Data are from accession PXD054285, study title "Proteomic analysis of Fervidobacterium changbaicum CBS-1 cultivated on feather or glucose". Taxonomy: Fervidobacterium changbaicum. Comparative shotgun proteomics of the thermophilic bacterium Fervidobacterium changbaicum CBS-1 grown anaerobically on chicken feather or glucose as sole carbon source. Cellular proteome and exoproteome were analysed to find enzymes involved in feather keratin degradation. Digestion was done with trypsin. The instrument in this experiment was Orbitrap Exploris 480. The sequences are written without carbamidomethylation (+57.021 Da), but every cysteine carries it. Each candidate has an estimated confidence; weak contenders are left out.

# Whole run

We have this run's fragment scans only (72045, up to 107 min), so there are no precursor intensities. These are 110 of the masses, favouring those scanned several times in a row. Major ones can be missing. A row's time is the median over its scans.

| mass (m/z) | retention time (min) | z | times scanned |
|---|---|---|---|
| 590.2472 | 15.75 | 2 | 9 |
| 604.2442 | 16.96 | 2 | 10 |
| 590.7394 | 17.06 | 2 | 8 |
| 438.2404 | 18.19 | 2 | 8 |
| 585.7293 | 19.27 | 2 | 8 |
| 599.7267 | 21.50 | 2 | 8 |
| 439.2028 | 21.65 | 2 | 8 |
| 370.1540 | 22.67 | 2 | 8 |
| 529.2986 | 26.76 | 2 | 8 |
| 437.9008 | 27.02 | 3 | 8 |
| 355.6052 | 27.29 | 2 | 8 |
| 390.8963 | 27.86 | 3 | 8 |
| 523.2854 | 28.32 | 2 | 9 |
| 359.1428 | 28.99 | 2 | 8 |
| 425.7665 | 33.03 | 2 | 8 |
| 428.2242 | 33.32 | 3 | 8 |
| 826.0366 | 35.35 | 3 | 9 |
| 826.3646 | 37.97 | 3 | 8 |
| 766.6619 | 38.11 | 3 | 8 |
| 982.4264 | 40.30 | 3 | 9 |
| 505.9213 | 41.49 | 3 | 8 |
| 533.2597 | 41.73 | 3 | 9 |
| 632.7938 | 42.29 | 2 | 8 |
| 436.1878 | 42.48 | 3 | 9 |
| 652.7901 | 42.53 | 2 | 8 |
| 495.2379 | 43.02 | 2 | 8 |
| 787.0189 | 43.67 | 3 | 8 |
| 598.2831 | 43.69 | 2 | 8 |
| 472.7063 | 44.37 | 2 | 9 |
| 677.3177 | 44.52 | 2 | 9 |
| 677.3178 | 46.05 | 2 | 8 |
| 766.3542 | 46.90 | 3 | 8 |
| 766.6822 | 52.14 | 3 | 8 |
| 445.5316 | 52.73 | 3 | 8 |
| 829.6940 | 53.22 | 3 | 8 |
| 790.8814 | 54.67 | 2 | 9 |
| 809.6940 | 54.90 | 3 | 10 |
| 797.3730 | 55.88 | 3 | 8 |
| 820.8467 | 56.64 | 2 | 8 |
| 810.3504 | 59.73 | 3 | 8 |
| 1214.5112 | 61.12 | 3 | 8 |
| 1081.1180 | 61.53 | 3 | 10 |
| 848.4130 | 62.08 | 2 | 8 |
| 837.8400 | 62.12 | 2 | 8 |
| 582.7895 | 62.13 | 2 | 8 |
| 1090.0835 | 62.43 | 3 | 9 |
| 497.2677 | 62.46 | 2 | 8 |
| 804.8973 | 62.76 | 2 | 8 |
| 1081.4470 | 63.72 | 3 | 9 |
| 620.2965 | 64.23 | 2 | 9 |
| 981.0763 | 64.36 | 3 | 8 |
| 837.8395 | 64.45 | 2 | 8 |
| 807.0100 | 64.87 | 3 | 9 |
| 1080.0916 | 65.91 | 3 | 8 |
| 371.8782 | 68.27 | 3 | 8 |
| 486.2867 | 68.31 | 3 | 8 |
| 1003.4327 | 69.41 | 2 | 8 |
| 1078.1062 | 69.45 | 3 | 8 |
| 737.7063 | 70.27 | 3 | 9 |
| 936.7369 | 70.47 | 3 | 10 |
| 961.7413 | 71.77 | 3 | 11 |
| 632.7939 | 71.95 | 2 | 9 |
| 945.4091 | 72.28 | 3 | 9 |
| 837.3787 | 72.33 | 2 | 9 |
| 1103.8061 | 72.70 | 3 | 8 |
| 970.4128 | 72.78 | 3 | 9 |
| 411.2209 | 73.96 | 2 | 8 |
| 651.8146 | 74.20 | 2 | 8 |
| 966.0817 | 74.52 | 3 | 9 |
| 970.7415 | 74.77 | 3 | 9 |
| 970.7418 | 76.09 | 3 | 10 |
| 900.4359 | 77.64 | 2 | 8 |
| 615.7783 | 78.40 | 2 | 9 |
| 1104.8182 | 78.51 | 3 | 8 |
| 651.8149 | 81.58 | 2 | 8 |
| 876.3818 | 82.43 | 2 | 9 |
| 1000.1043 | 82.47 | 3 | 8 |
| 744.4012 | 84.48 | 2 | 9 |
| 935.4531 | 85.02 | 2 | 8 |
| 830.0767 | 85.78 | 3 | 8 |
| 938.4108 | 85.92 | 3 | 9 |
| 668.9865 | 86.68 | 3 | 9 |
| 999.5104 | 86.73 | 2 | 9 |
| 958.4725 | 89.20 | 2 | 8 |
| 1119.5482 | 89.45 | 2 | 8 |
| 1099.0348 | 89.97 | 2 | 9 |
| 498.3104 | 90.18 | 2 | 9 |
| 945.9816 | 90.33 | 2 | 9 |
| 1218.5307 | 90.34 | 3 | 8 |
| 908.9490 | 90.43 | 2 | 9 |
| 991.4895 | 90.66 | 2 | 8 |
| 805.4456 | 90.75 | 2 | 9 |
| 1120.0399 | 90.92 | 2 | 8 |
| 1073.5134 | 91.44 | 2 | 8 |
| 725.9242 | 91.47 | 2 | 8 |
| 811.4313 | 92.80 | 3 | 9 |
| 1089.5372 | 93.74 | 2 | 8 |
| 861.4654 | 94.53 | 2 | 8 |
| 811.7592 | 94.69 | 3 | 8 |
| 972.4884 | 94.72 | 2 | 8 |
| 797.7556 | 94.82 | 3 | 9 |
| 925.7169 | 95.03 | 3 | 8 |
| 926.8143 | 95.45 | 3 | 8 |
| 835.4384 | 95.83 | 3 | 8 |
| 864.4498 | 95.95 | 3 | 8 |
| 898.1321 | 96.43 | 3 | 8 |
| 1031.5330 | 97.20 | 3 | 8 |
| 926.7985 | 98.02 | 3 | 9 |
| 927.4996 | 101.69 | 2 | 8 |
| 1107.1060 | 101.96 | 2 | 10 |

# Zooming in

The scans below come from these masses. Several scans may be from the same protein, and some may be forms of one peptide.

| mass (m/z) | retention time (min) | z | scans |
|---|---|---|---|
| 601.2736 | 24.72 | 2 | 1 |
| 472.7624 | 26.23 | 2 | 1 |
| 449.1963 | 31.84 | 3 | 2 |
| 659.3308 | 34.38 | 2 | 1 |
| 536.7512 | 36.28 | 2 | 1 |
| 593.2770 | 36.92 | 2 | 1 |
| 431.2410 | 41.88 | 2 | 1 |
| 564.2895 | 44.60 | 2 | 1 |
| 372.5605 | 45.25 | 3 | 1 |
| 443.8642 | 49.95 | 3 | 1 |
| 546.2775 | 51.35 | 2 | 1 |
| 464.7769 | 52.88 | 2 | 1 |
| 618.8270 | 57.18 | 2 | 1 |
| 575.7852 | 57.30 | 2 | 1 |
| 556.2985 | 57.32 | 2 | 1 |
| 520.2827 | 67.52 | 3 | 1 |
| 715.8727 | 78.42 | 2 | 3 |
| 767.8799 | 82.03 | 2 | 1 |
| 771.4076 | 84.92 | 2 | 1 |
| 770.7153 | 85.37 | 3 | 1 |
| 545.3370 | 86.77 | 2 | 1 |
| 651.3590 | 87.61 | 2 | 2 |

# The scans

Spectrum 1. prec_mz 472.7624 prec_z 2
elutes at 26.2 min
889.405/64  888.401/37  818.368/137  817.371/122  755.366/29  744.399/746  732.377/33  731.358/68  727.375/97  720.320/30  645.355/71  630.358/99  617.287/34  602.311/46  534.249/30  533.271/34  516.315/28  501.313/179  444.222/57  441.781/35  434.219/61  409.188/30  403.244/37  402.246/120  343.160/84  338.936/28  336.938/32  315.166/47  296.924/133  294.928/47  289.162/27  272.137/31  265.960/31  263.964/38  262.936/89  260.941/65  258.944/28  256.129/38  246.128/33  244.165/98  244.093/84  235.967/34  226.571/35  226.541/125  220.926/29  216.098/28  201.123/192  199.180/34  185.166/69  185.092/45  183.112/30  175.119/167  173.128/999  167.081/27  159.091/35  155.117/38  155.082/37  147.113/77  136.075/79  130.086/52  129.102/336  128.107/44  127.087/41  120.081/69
Peak labels: {"173.128": "a2", "175.119": "y1", "183.112": "b2-H2O", "201.123": "b2", "216.098": "NE-CO internal", "244.093": "NE internal", "272.137": "y2-NH3", "289.162": "y2", "315.166": "b3", "343.160": "VNE internal", "402.246": "y3", "501.313": "y4", "630.358": "y5", "727.375": "y6-NH3", "744.399": "y6"}
Putative IDs:
* TVNEVLNR, confident, 99%

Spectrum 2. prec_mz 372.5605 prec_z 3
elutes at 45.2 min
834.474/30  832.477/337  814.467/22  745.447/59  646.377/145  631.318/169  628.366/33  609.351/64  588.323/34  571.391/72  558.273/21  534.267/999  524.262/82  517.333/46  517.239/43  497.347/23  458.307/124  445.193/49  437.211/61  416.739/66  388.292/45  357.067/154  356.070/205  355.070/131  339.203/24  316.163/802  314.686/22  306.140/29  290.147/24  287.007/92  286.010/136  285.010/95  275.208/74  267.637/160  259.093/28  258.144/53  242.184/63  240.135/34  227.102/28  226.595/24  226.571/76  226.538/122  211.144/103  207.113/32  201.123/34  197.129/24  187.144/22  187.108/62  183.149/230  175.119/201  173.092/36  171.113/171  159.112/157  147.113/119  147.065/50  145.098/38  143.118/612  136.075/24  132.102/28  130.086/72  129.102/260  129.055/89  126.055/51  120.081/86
Peak labels: {"129.102": "y1-H2O", "130.086": "y1-NH3", "143.118": "a2", "147.113": "y1", "171.113": "b2", "240.135": "GIS-H2O internal", "258.144": "GIS internal", "275.208": "y2", "314.686": "y5-H2O^2", "388.292": "y3", "416.739": "y7^2", "445.193": "SVEE internal", "517.333": "y4", "628.366": "y5-H2O", "646.377": "y5", "745.447": "y6", "814.467": "y7-H2O", "832.477": "y7"}
Putative IDs:
* IGISVEELKK, confident, 99%

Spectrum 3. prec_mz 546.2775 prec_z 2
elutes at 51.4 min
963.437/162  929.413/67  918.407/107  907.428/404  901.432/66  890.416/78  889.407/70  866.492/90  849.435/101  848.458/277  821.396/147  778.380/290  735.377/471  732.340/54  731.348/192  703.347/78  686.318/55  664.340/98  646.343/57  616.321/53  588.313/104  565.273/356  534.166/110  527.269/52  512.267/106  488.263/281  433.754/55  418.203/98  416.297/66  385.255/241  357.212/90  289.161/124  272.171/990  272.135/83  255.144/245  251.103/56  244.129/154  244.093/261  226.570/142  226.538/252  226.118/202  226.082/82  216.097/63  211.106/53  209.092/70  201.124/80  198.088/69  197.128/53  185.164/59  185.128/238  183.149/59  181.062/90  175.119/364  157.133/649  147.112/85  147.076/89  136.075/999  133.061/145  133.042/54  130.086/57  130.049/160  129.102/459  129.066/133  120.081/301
Peak labels: {"120.081": "immonium F", "157.133": "a2", "175.119": "y1", "185.128": "b2", "272.135": "y2-NH3", "289.161": "y2", "418.203": "y3", "565.273": "y4", "664.340": "y5", "778.380": "y6", "889.407": "y7-H2O", "890.416": "y7-H2O 13C", "907.428": "y7"}
Putative IDs:
* AIENVFENR, confident, 99%

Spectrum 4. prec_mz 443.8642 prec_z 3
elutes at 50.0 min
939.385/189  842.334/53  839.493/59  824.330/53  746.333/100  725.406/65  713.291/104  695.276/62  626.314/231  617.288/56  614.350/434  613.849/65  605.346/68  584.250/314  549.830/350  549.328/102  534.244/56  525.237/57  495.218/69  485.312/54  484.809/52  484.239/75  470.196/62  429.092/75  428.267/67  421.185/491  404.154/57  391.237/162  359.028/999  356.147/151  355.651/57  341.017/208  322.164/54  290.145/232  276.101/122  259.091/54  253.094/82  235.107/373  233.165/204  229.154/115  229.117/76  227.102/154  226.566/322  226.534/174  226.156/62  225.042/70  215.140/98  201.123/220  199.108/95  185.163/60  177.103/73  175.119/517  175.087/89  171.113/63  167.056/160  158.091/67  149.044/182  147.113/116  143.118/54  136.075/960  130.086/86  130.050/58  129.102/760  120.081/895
Peak labels: {"120.081": "immonium F", "136.075": "immonium Y", "158.091": "y1-NH3", "175.119": "y1", "199.108": "PE-CO internal", "226.156": "KP internal", "227.102": "PE internal", "235.107": "a2", "259.091": "EE internal", "290.145": "y2", "356.147": "PEE internal", "421.185": "y3", "470.196": "y7^2", "484.239": "KPEE internal", "525.237": "y8-H2O^2", "534.244": "y8^2", "584.250": "y4", "617.288": "b5", "695.276": "y5-H2O", "713.291": "y5", "746.333": "b6", "824.330": "y6-H2O", "842.334": "y6", "939.385": "y7"}
Putative IDs:
* DFKPEEYMDR, confident, 99%

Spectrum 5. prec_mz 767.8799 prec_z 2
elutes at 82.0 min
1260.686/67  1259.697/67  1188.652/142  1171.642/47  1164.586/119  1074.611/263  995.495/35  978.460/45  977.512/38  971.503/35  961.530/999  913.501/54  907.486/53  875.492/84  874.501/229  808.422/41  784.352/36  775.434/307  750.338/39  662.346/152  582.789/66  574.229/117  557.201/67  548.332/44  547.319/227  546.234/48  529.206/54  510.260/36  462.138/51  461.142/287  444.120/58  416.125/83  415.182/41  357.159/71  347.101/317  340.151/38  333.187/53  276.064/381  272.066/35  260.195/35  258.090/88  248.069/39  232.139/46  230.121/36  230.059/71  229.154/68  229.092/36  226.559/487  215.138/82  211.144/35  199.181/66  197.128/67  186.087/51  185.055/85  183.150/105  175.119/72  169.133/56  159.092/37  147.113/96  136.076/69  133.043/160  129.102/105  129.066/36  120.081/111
Peak labels: {"133.043": "a1", "175.119": "y1", "186.087": "AN internal", "197.128": "TL-H2O internal", "215.138": "TL internal", "232.139": "y2", "248.069": "a2", "276.064": "b2", "333.187": "y3", "347.101": "b3", "444.120": "b4-NH3", "461.142": "b4", "546.234": "a5", "547.319": "y5", "557.201": "b5-NH3", "574.229": "b5", "662.346": "y6", "775.434": "y7", "874.501": "y8", "961.530": "y9", "1074.611": "y10", "1171.642": "y11-NH3", "1188.652": "y11", "1259.697": "y12"}
Putative IDs:
* CDANISVLDTLTGR, confident, 99%

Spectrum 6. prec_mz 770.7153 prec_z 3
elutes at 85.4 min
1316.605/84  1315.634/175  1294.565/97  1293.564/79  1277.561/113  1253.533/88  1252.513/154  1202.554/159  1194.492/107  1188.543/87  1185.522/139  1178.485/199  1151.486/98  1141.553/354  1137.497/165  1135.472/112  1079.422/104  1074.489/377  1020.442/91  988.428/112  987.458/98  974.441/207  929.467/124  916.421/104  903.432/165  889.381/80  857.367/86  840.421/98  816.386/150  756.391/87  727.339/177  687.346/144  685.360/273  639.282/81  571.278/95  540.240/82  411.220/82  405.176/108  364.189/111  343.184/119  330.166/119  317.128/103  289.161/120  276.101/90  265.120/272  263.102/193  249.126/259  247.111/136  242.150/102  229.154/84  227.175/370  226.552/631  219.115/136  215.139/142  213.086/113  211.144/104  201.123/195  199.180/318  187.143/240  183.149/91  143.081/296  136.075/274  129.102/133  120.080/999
Peak labels: {"317.128": "b3", "571.278": "y10^2", "687.346": "y6", "727.339": "b7", "816.386": "y7", "840.421": "b8", "929.467": "y8", "1141.553": "y10"}
Putative IDs:
* CGVPLAEIVTEPDIESPEQAR, fairly confident, 90%
Likely interfering peptide: ILLQSAGTWYFDK, charge 2, m/z 771.40; its peaks: b2 227.175, y7 916.421, y8 987.458, y9 1074.489, y10 1202.554, y11 1315.634

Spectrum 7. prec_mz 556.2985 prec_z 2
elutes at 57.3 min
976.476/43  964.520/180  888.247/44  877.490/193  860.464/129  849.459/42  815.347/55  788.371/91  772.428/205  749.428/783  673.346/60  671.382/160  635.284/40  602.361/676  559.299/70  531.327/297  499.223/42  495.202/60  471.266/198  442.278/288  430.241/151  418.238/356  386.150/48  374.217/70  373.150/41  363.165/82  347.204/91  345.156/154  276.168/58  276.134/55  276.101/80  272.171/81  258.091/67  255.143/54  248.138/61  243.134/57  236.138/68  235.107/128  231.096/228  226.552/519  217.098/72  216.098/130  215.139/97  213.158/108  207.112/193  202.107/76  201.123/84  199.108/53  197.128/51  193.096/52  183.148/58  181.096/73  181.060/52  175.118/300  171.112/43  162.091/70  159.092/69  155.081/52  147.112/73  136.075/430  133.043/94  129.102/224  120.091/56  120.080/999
Peak labels: {"120.080": "immonium F", "175.118": "y1", "207.112": "a2", "216.098": "SQ internal", "217.098": "b2-H2O", "235.107": "b2", "248.138": "QF-CO internal", "276.134": "QF internal", "276.168": "y2", "345.156": "b3-H2O", "347.204": "y3", "363.165": "b3", "418.238": "y4", "430.241": "y8-H2O^2", "531.327": "y5", "602.361": "y6", "749.428": "y7", "860.464": "y8-NH3", "877.490": "y8", "964.520": "y9"}
Putative IDs:
* FSQFALAATR, confident, 99%

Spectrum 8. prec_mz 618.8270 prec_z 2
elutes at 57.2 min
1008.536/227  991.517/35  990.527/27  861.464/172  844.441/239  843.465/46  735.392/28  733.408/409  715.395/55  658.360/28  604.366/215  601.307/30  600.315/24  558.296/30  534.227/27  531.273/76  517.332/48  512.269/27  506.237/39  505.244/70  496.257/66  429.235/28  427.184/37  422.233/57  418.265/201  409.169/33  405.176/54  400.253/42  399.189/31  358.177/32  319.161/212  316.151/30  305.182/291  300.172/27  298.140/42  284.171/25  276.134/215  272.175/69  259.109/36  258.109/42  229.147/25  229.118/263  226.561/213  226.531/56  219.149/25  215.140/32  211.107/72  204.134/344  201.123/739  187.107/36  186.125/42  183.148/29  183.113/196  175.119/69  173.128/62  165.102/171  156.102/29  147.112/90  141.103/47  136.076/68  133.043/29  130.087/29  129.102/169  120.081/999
Peak labels: {"120.081": "immonium F", "129.102": "y1-H2O", "130.087": "y1-NH3", "147.112": "y1", "186.125": "y2-H2O", "187.107": "y2-NH3", "201.123": "a2", "204.134": "y2", "211.107": "b2-H2O", "215.140": "LT internal", "229.118": "b2", "258.109": "QE internal", "276.134": "FQ internal", "298.140": "ESV-H2O internal", "305.182": "y3", "316.151": "ESV internal", "358.177": "b3-H2O", "400.253": "y4-H2O", "405.176": "FQE internal", "418.265": "y4", "422.233": "y8-H2O^2", "429.235": "ESVL internal", "496.257": "y9-NH3^2", "517.332": "y5", "604.366": "y6", "715.395": "y7-H2O", "733.408": "y7", "844.441": "y8-NH3", "861.464": "y8", "990.527": "y9-H2O", "991.517": "y9-NH3", "1008.536": "y9"}
Putative IDs:
* EVFQESVLTGK, confident, 99%

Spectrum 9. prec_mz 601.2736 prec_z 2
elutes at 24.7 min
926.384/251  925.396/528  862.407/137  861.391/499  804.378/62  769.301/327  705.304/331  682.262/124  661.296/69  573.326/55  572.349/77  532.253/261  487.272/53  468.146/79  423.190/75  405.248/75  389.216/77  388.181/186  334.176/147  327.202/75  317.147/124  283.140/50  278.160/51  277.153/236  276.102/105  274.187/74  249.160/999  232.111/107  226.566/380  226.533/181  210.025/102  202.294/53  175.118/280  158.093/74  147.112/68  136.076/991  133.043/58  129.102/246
Peak labels: {"129.102": "y1-H2O", "136.076": "immonium Y", "147.112": "y1", "249.160": "a2", "277.153": "b2", "334.176": "b3", "423.190": "y3", "682.262": "y6", "705.304": "y7-CH4SO", "769.301": "y7", "861.391": "y9-CH4SO", "925.396": "y9", "926.384": "b9"}
Putative IDs:
* YIGVSSGDM(+15.99)EK, confident, 99%

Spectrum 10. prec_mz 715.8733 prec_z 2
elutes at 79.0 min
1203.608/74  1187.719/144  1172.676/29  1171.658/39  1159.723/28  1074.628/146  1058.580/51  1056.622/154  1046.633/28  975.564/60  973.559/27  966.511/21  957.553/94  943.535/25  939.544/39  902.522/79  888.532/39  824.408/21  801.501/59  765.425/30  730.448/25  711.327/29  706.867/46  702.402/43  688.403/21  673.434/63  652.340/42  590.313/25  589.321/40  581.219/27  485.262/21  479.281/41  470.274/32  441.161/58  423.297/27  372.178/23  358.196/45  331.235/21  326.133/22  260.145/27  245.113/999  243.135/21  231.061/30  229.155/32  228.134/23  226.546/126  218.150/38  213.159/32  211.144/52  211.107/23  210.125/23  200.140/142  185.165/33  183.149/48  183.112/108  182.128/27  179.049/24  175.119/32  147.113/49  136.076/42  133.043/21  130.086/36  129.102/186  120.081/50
Peak labels: {"129.102": "y1-H2O", "130.086": "y1-NH3", "147.113": "y1", "200.140": "a2", "210.125": "b2-H2O", "211.107": "b2-NH3", "218.150": "y2", "228.134": "b2", "326.133": "b3-NH3", "331.235": "y3", "441.161": "b4-NH3", "589.321": "y5", "702.402": "y6", "706.867": "p-H2O^2", "711.327": "b7-H2O", "824.408": "b8-H2O", "902.522": "y8", "973.559": "y9", "1203.608": "y11"}
Putative IDs:
* QVDDASLIEEIAK, confident, 99%

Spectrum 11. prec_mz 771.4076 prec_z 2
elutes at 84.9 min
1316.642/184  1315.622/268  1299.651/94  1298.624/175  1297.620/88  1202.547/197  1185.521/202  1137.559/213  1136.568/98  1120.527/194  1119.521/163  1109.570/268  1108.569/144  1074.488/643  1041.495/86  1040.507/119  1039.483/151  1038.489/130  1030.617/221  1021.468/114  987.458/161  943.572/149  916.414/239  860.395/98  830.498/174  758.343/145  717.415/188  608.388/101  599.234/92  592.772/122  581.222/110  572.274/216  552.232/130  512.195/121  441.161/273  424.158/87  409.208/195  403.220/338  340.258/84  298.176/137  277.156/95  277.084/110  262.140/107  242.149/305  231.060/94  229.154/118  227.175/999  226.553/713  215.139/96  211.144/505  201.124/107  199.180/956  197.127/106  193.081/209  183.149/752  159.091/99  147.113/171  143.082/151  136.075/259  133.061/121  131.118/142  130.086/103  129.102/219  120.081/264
Peak labels: {"120.081": "immonium F", "129.102": "y1-H2O", "130.086": "y1-NH3", "136.075": "immonium Y", "147.113": "y1", "159.091": "immonium W", "199.180": "a2", "227.175": "b2", "242.149": "LQ internal", "262.140": "y2", "340.258": "b3", "409.208": "y3", "572.274": "y4", "592.772": "y10-H2O^2", "758.343": "y5", "916.414": "y7", "987.458": "y8", "1074.488": "y9", "1185.521": "y10-NH3", "1202.547": "y10", "1297.620": "y11-H2O", "1315.622": "y11"}
Putative IDs:
* ILLQSAGTWYFDK, fairly confident, 90%

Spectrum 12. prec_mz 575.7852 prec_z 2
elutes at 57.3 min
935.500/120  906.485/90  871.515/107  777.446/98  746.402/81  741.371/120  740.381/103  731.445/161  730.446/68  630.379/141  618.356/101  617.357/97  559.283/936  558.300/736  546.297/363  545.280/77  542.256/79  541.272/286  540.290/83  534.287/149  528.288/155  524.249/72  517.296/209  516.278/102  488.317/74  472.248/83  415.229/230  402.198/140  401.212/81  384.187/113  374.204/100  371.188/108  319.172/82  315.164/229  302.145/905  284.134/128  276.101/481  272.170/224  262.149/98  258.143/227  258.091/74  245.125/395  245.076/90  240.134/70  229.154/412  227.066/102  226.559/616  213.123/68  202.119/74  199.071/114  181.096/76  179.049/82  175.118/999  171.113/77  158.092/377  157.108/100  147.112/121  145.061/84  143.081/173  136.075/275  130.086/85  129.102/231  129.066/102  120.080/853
Peak labels: {"120.080": "immonium F", "129.102": "y1-H2O", "130.086": "y1-NH3", "147.112": "y1", "227.066": "b2-H2O", "245.076": "b2", "517.296": "y4", "630.379": "y5", "777.446": "y6", "906.485": "y7"}
Putative IDs:
* EDEFIEQIK, fairly confident, 85%

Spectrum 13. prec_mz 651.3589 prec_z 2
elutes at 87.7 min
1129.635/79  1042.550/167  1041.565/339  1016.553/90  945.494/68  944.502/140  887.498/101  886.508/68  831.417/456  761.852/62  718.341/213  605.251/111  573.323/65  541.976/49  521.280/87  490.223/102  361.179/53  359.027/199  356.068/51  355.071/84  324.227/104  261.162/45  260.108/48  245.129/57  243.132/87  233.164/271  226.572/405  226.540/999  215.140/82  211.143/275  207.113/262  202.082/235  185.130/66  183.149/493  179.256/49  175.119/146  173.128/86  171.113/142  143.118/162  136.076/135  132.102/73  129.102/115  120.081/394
Peak labels: {"120.081": "immonium F", "175.119": "y1", "233.164": "a2", "261.162": "b2", "324.227": "IPI internal", "361.179": "y3", "490.223": "y4", "521.280": "y9^2", "605.251": "y5", "718.341": "y6", "831.417": "y7", "944.502": "y8", "1041.565": "y9"}
Putative IDs:
* FIPILLDEADR, confident, 99%

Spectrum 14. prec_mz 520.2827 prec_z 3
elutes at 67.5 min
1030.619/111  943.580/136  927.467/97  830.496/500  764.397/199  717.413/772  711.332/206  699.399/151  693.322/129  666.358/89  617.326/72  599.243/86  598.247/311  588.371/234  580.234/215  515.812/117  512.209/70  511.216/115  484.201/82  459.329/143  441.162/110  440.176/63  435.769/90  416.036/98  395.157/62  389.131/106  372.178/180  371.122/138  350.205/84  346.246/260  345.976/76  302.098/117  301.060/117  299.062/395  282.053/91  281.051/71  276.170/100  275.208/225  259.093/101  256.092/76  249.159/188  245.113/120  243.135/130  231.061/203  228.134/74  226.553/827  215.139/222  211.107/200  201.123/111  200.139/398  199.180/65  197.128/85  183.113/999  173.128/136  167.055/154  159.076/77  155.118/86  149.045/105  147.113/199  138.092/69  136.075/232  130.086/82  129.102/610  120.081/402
Against scan 10, the neutral mass is about 128.09 Da heavier. Shared peaks include scan 10's b2 and y1. Moved by the same mass: scan 10's y2 to 346.246 (y3 here), y3 to 459.329 (y4 here), y5 to 717.413 (y6 here), y6 to 830.496 (y7 here), y8 to 1030.619 (y9 here).
Peak labels: {"129.102": "y1-H2O", "130.086": "y1-NH3", "147.113": "y1", "200.139": "a2", "211.107": "b2-NH3", "228.134": "b2", "275.208": "y2", "302.098": "DDA internal", "346.246": "y3", "350.205": "y6-H2O^2", "372.178": "IEE internal", "389.131": "DDAS internal", "440.176": "b4-H2O", "441.162": "b4-NH3", "459.329": "y4", "511.216": "b5-H2O", "515.812": "y9^2", "588.371": "y5", "598.247": "b6-H2O", "666.358": "y12^2", "699.399": "y6-H2O", "711.332": "b7-H2O", "717.413": "y6", "830.496": "y7", "943.580": "y8", "1030.619": "y9"}
Putative IDs:
* QVDDASLIEEIAKK, confident, 99%

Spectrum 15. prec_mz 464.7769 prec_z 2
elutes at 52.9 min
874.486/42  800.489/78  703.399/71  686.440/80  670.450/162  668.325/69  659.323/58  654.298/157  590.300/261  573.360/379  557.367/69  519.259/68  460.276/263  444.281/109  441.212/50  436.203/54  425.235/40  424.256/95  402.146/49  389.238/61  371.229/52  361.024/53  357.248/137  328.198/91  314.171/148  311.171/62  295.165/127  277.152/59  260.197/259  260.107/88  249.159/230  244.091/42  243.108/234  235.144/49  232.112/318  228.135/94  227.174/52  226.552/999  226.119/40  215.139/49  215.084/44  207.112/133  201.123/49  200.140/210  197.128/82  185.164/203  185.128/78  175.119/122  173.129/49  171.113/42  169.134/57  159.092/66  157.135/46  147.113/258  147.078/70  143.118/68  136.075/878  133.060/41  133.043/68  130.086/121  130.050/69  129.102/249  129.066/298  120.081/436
Peak labels: {"129.066": "b2", "129.102": "y1-H2O", "130.086": "y1-NH3", "147.113": "y1", "243.108": "b3", "260.197": "y2", "314.171": "IAE internal", "371.229": "y3-H2O", "389.238": "y3", "460.276": "y4", "573.360": "y5", "686.440": "y6", "800.489": "y7"}
Putative IDs:
* GANIIAEIK, confident, 99%

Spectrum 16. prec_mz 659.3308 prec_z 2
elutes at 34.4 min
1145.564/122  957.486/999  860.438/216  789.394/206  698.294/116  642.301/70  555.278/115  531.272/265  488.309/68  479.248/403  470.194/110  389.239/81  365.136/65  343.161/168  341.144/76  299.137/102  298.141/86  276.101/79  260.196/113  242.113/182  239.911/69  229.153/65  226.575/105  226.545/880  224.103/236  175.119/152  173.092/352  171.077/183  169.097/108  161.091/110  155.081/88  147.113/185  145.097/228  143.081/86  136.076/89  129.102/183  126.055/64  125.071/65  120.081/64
Peak labels: {"129.102": "y1-H2O", "145.097": "a2", "147.113": "y1", "155.081": "b2-H2O", "169.097": "PA internal", "173.092": "b2", "242.113": "b3-H2O", "260.196": "y2", "341.144": "PAGD internal", "343.161": "b4-H2O", "389.239": "y3", "479.248": "y9^2", "488.309": "y4", "789.394": "y7", "860.438": "y8", "957.486": "y9", "1145.564": "y11"}
Putative IDs:
* ATSTPAGDEVELK, confident, 99%

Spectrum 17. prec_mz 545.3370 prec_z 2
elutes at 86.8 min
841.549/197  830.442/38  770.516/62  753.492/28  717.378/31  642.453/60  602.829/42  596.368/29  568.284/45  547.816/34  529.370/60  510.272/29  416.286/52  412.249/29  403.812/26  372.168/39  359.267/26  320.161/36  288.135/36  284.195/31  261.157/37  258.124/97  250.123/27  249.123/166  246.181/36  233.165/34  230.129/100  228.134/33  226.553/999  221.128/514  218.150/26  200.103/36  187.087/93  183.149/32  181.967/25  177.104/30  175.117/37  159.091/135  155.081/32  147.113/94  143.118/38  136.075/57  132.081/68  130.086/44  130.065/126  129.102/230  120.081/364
Peak labels: {"120.081": "immonium F", "129.102": "y1-H2O", "130.086": "y1-NH3", "147.113": "y1", "221.128": "a2", "246.181": "y2", "249.123": "b2", "284.195": "IIG internal", "320.161": "b3", "359.267": "y3", "416.286": "y4", "529.370": "y5", "642.453": "y6", "753.492": "y7-NH3", "770.516": "y7", "841.549": "y8"}
Putative IDs:
* TFAQIIGLVK, confident, 99%

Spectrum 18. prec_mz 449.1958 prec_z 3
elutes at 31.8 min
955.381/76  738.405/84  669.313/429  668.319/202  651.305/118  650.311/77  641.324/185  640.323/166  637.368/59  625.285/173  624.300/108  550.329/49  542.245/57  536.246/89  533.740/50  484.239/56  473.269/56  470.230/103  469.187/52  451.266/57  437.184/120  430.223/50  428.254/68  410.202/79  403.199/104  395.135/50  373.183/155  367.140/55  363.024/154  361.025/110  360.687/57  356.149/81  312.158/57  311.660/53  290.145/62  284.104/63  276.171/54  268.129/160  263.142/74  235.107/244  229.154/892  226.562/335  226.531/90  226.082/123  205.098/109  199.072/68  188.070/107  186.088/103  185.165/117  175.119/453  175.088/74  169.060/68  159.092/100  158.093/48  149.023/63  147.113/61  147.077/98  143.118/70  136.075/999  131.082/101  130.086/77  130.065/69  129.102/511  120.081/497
Compared with scan 4, this peptide measures about 15.99 Da heavier. The peaks in common include scan 4's y1 and y2. Shifted by that mass, divided by the ion's charge: that scan's y3 to 437.184, y7 to 955.381, y8^2 to 542.245.
Peak labels: {"120.081": "immonium F", "136.075": "immonium Y", "158.093": "y1-NH3", "175.119": "y1", "235.107": "a2", "290.145": "y2", "373.183": "b3-H2O", "437.184": "y3", "469.187": "y7-H2O^2", "484.239": "KPEE internal", "536.246": "y4-CH4SO", "542.245": "y8^2", "955.381": "y7"}
Putative IDs:
* DFKPEEYM(+15.99)DR, confident, 98%

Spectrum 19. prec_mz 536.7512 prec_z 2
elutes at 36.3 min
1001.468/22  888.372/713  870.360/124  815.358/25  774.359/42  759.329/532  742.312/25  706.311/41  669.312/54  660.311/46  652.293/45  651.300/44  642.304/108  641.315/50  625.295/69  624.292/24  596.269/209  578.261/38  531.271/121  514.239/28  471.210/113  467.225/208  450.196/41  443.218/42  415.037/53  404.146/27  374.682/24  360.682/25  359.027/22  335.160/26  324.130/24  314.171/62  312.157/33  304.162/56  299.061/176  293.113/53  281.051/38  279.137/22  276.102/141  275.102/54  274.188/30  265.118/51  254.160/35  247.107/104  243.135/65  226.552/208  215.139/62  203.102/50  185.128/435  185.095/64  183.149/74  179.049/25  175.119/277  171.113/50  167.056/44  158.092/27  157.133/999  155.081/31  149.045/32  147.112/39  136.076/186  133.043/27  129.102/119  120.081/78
Peak labels: {"136.076": "immonium Y", "157.133": "a2", "158.092": "y1-NH3", "175.119": "y1", "185.128": "b2", "215.139": "LE-CO internal", "243.135": "LE internal", "265.118": "EY-CO internal", "275.102": "EY-H2O internal", "293.113": "EY internal", "304.162": "y2", "314.171": "b3", "450.196": "y3-NH3", "467.225": "y3", "578.261": "y4-H2O", "596.269": "y4", "742.312": "y5-NH3", "759.329": "y5", "870.360": "y6-H2O", "888.372": "y6", "1001.468": "y7"}
Putative IDs:
* ALEYEYER, confident, 99%

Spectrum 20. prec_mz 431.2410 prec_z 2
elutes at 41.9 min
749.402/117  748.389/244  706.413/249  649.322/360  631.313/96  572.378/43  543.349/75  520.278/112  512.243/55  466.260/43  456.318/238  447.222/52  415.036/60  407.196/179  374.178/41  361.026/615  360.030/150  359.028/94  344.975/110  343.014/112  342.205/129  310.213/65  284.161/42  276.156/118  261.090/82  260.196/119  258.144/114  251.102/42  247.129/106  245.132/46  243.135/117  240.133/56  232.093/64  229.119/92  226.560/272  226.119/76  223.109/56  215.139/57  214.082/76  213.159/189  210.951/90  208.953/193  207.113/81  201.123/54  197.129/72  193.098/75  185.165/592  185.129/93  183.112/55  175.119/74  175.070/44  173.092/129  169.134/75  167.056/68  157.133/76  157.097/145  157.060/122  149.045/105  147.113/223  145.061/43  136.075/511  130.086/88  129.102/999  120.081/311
Peak labels: {"129.102": "y1-H2O", "130.086": "y1-NH3", "147.113": "y1", "185.165": "a2", "213.159": "b2", "258.144": "y2-H2O", "276.156": "y2", "342.205": "b3", "407.196": "y3", "520.278": "y4", "631.313": "y5-H2O", "649.322": "y5", "748.389": "y6"}
Putative IDs:
* IVELMEK, confident, 99%

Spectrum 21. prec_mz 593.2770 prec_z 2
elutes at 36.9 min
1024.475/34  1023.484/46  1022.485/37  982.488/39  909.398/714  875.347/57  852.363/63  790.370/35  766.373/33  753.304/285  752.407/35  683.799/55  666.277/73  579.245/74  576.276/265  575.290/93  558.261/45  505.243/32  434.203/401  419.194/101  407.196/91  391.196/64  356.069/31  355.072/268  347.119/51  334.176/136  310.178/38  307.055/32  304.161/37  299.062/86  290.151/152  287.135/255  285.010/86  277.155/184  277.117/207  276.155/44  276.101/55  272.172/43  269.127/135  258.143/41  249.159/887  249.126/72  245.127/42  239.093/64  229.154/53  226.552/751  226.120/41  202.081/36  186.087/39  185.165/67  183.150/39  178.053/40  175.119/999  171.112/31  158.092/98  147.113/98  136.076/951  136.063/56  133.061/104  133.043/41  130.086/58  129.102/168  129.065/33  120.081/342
Compared with scan 9, this peptide measures about 15.99 Da lighter. Shared peaks include that scan's b2, b3 and y1. Shifted by that mass: scan 9's y3 to 407.196, y6 to 666.277, y7 to 753.304, y9 to 909.398.
Peak labels: {"129.102": "y1-H2O", "130.086": "y1-NH3", "136.076": "immonium Y", "147.113": "y1", "249.159": "a2", "258.143": "y2-H2O", "276.155": "y2", "277.155": "b2", "334.176": "b3", "347.119": "SSGD internal", "407.196": "y3", "579.245": "y5", "666.277": "y6", "753.304": "y7", "909.398": "y9", "1022.485": "y10", "1023.484": "y10 13C"}
Putative IDs:
* YIGVSSGDMEK, confident, 99%

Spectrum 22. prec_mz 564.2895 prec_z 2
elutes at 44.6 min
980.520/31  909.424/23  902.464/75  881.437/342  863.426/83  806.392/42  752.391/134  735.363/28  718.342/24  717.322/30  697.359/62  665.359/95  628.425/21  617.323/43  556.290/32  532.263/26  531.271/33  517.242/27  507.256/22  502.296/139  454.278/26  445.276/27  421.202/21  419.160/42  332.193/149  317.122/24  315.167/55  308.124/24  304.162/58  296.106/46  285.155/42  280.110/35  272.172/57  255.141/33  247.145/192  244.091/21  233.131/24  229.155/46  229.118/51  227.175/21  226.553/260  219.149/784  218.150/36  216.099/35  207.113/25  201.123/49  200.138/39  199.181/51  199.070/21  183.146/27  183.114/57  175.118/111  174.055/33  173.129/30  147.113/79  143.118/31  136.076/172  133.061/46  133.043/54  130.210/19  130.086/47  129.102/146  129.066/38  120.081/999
Peak labels: {"120.081": "immonium F", "129.102": "y1-H2O", "130.086": "y1-NH3", "136.076": "immonium Y", "147.113": "y1", "200.138": "y2-H2O", "201.123": "y2-NH3", "218.150": "y2", "219.149": "a2", "229.118": "VE internal", "247.145": "b2", "285.155": "GLN internal", "308.124": "SYG internal", "315.167": "y3-NH3", "332.193": "y3", "445.276": "y4", "502.296": "y5", "665.359": "y6", "735.363": "y7-NH3", "752.391": "y7", "863.426": "y8-H2O", "881.437": "y8"}
Putative IDs:
* FVESYGLNAK, confident, 99%

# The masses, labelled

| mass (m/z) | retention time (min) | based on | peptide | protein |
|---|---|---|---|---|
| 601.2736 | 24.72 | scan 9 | YIGVSSGDM(+15.99)EK | gatB |
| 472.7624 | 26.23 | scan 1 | TVNEVLNR | gatB |
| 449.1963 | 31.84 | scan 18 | DFKPEEYM(+15.99)DR | fabF |
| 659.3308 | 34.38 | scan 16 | ATSTPAGDEVELK | fabF |
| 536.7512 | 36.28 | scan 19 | ALEYEYER | gatB |
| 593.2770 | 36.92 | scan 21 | YIGVSSGDMEK | gatB |
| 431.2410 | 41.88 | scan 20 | IVELMEK | gatB |
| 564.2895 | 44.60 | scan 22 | FVESYGLNAK | gatB |
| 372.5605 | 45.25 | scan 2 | IGISVEELKK | - |
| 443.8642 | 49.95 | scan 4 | DFKPEEYMDR | fabF |
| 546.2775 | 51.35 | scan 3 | AIENVFENR | fabF |
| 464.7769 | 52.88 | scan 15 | GANIIAEIK | fabF |
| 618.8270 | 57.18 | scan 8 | EVFQESVLTGK | gatB |
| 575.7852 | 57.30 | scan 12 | EDEFIEQIK | gatB |
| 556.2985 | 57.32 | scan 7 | FSQFALAATR | fabF |
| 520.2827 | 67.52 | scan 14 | QVDDASLIEEIAKK | gatB |
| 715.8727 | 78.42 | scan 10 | QVDDASLIEEIAK | gatB |
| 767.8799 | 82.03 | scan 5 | CDANISVLDTLTGR | gatB |
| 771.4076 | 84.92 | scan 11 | ILLQSAGTWYFDK | Sugar ABC transporter substrate-binding protein (A0ABX5QR18) |
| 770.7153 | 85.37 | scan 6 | CGVPLAEIVTEPDIESPEQAR | gatB |
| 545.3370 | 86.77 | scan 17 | TFAQIIGLVK | gatB |
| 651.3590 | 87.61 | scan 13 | FIPILLDEADR | Energy-coupling factor transporter transmembrane protein EcfT (A0ABX5QQS6) |

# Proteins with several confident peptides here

- Scans 1, 5, 6, 8, 9, 10, 12, 14, 17, 19, 20, 21 and 22: 12 peptides of Aspartyl/glutamyl-tRNA(Asn/Gln) amidotransferase subunit B (gatB, A0ABX5QSJ5). These scans cover residues 151-171, 183-193, 198-211, 230-244, 288-296, 310-319, 373-382, 393-403, 416-429 and 468-475 of its 479 residues.
- Scans 3, 4, 7, 15, 16 and 18: 5 peptides of 3-oxoacyl-[acyl-carrier-protein] synthase 2 (fabF, A0ABX5QQF9). These scans cover residues 55-64, 73-82, 249-257 and 303-324 of its 411 residues.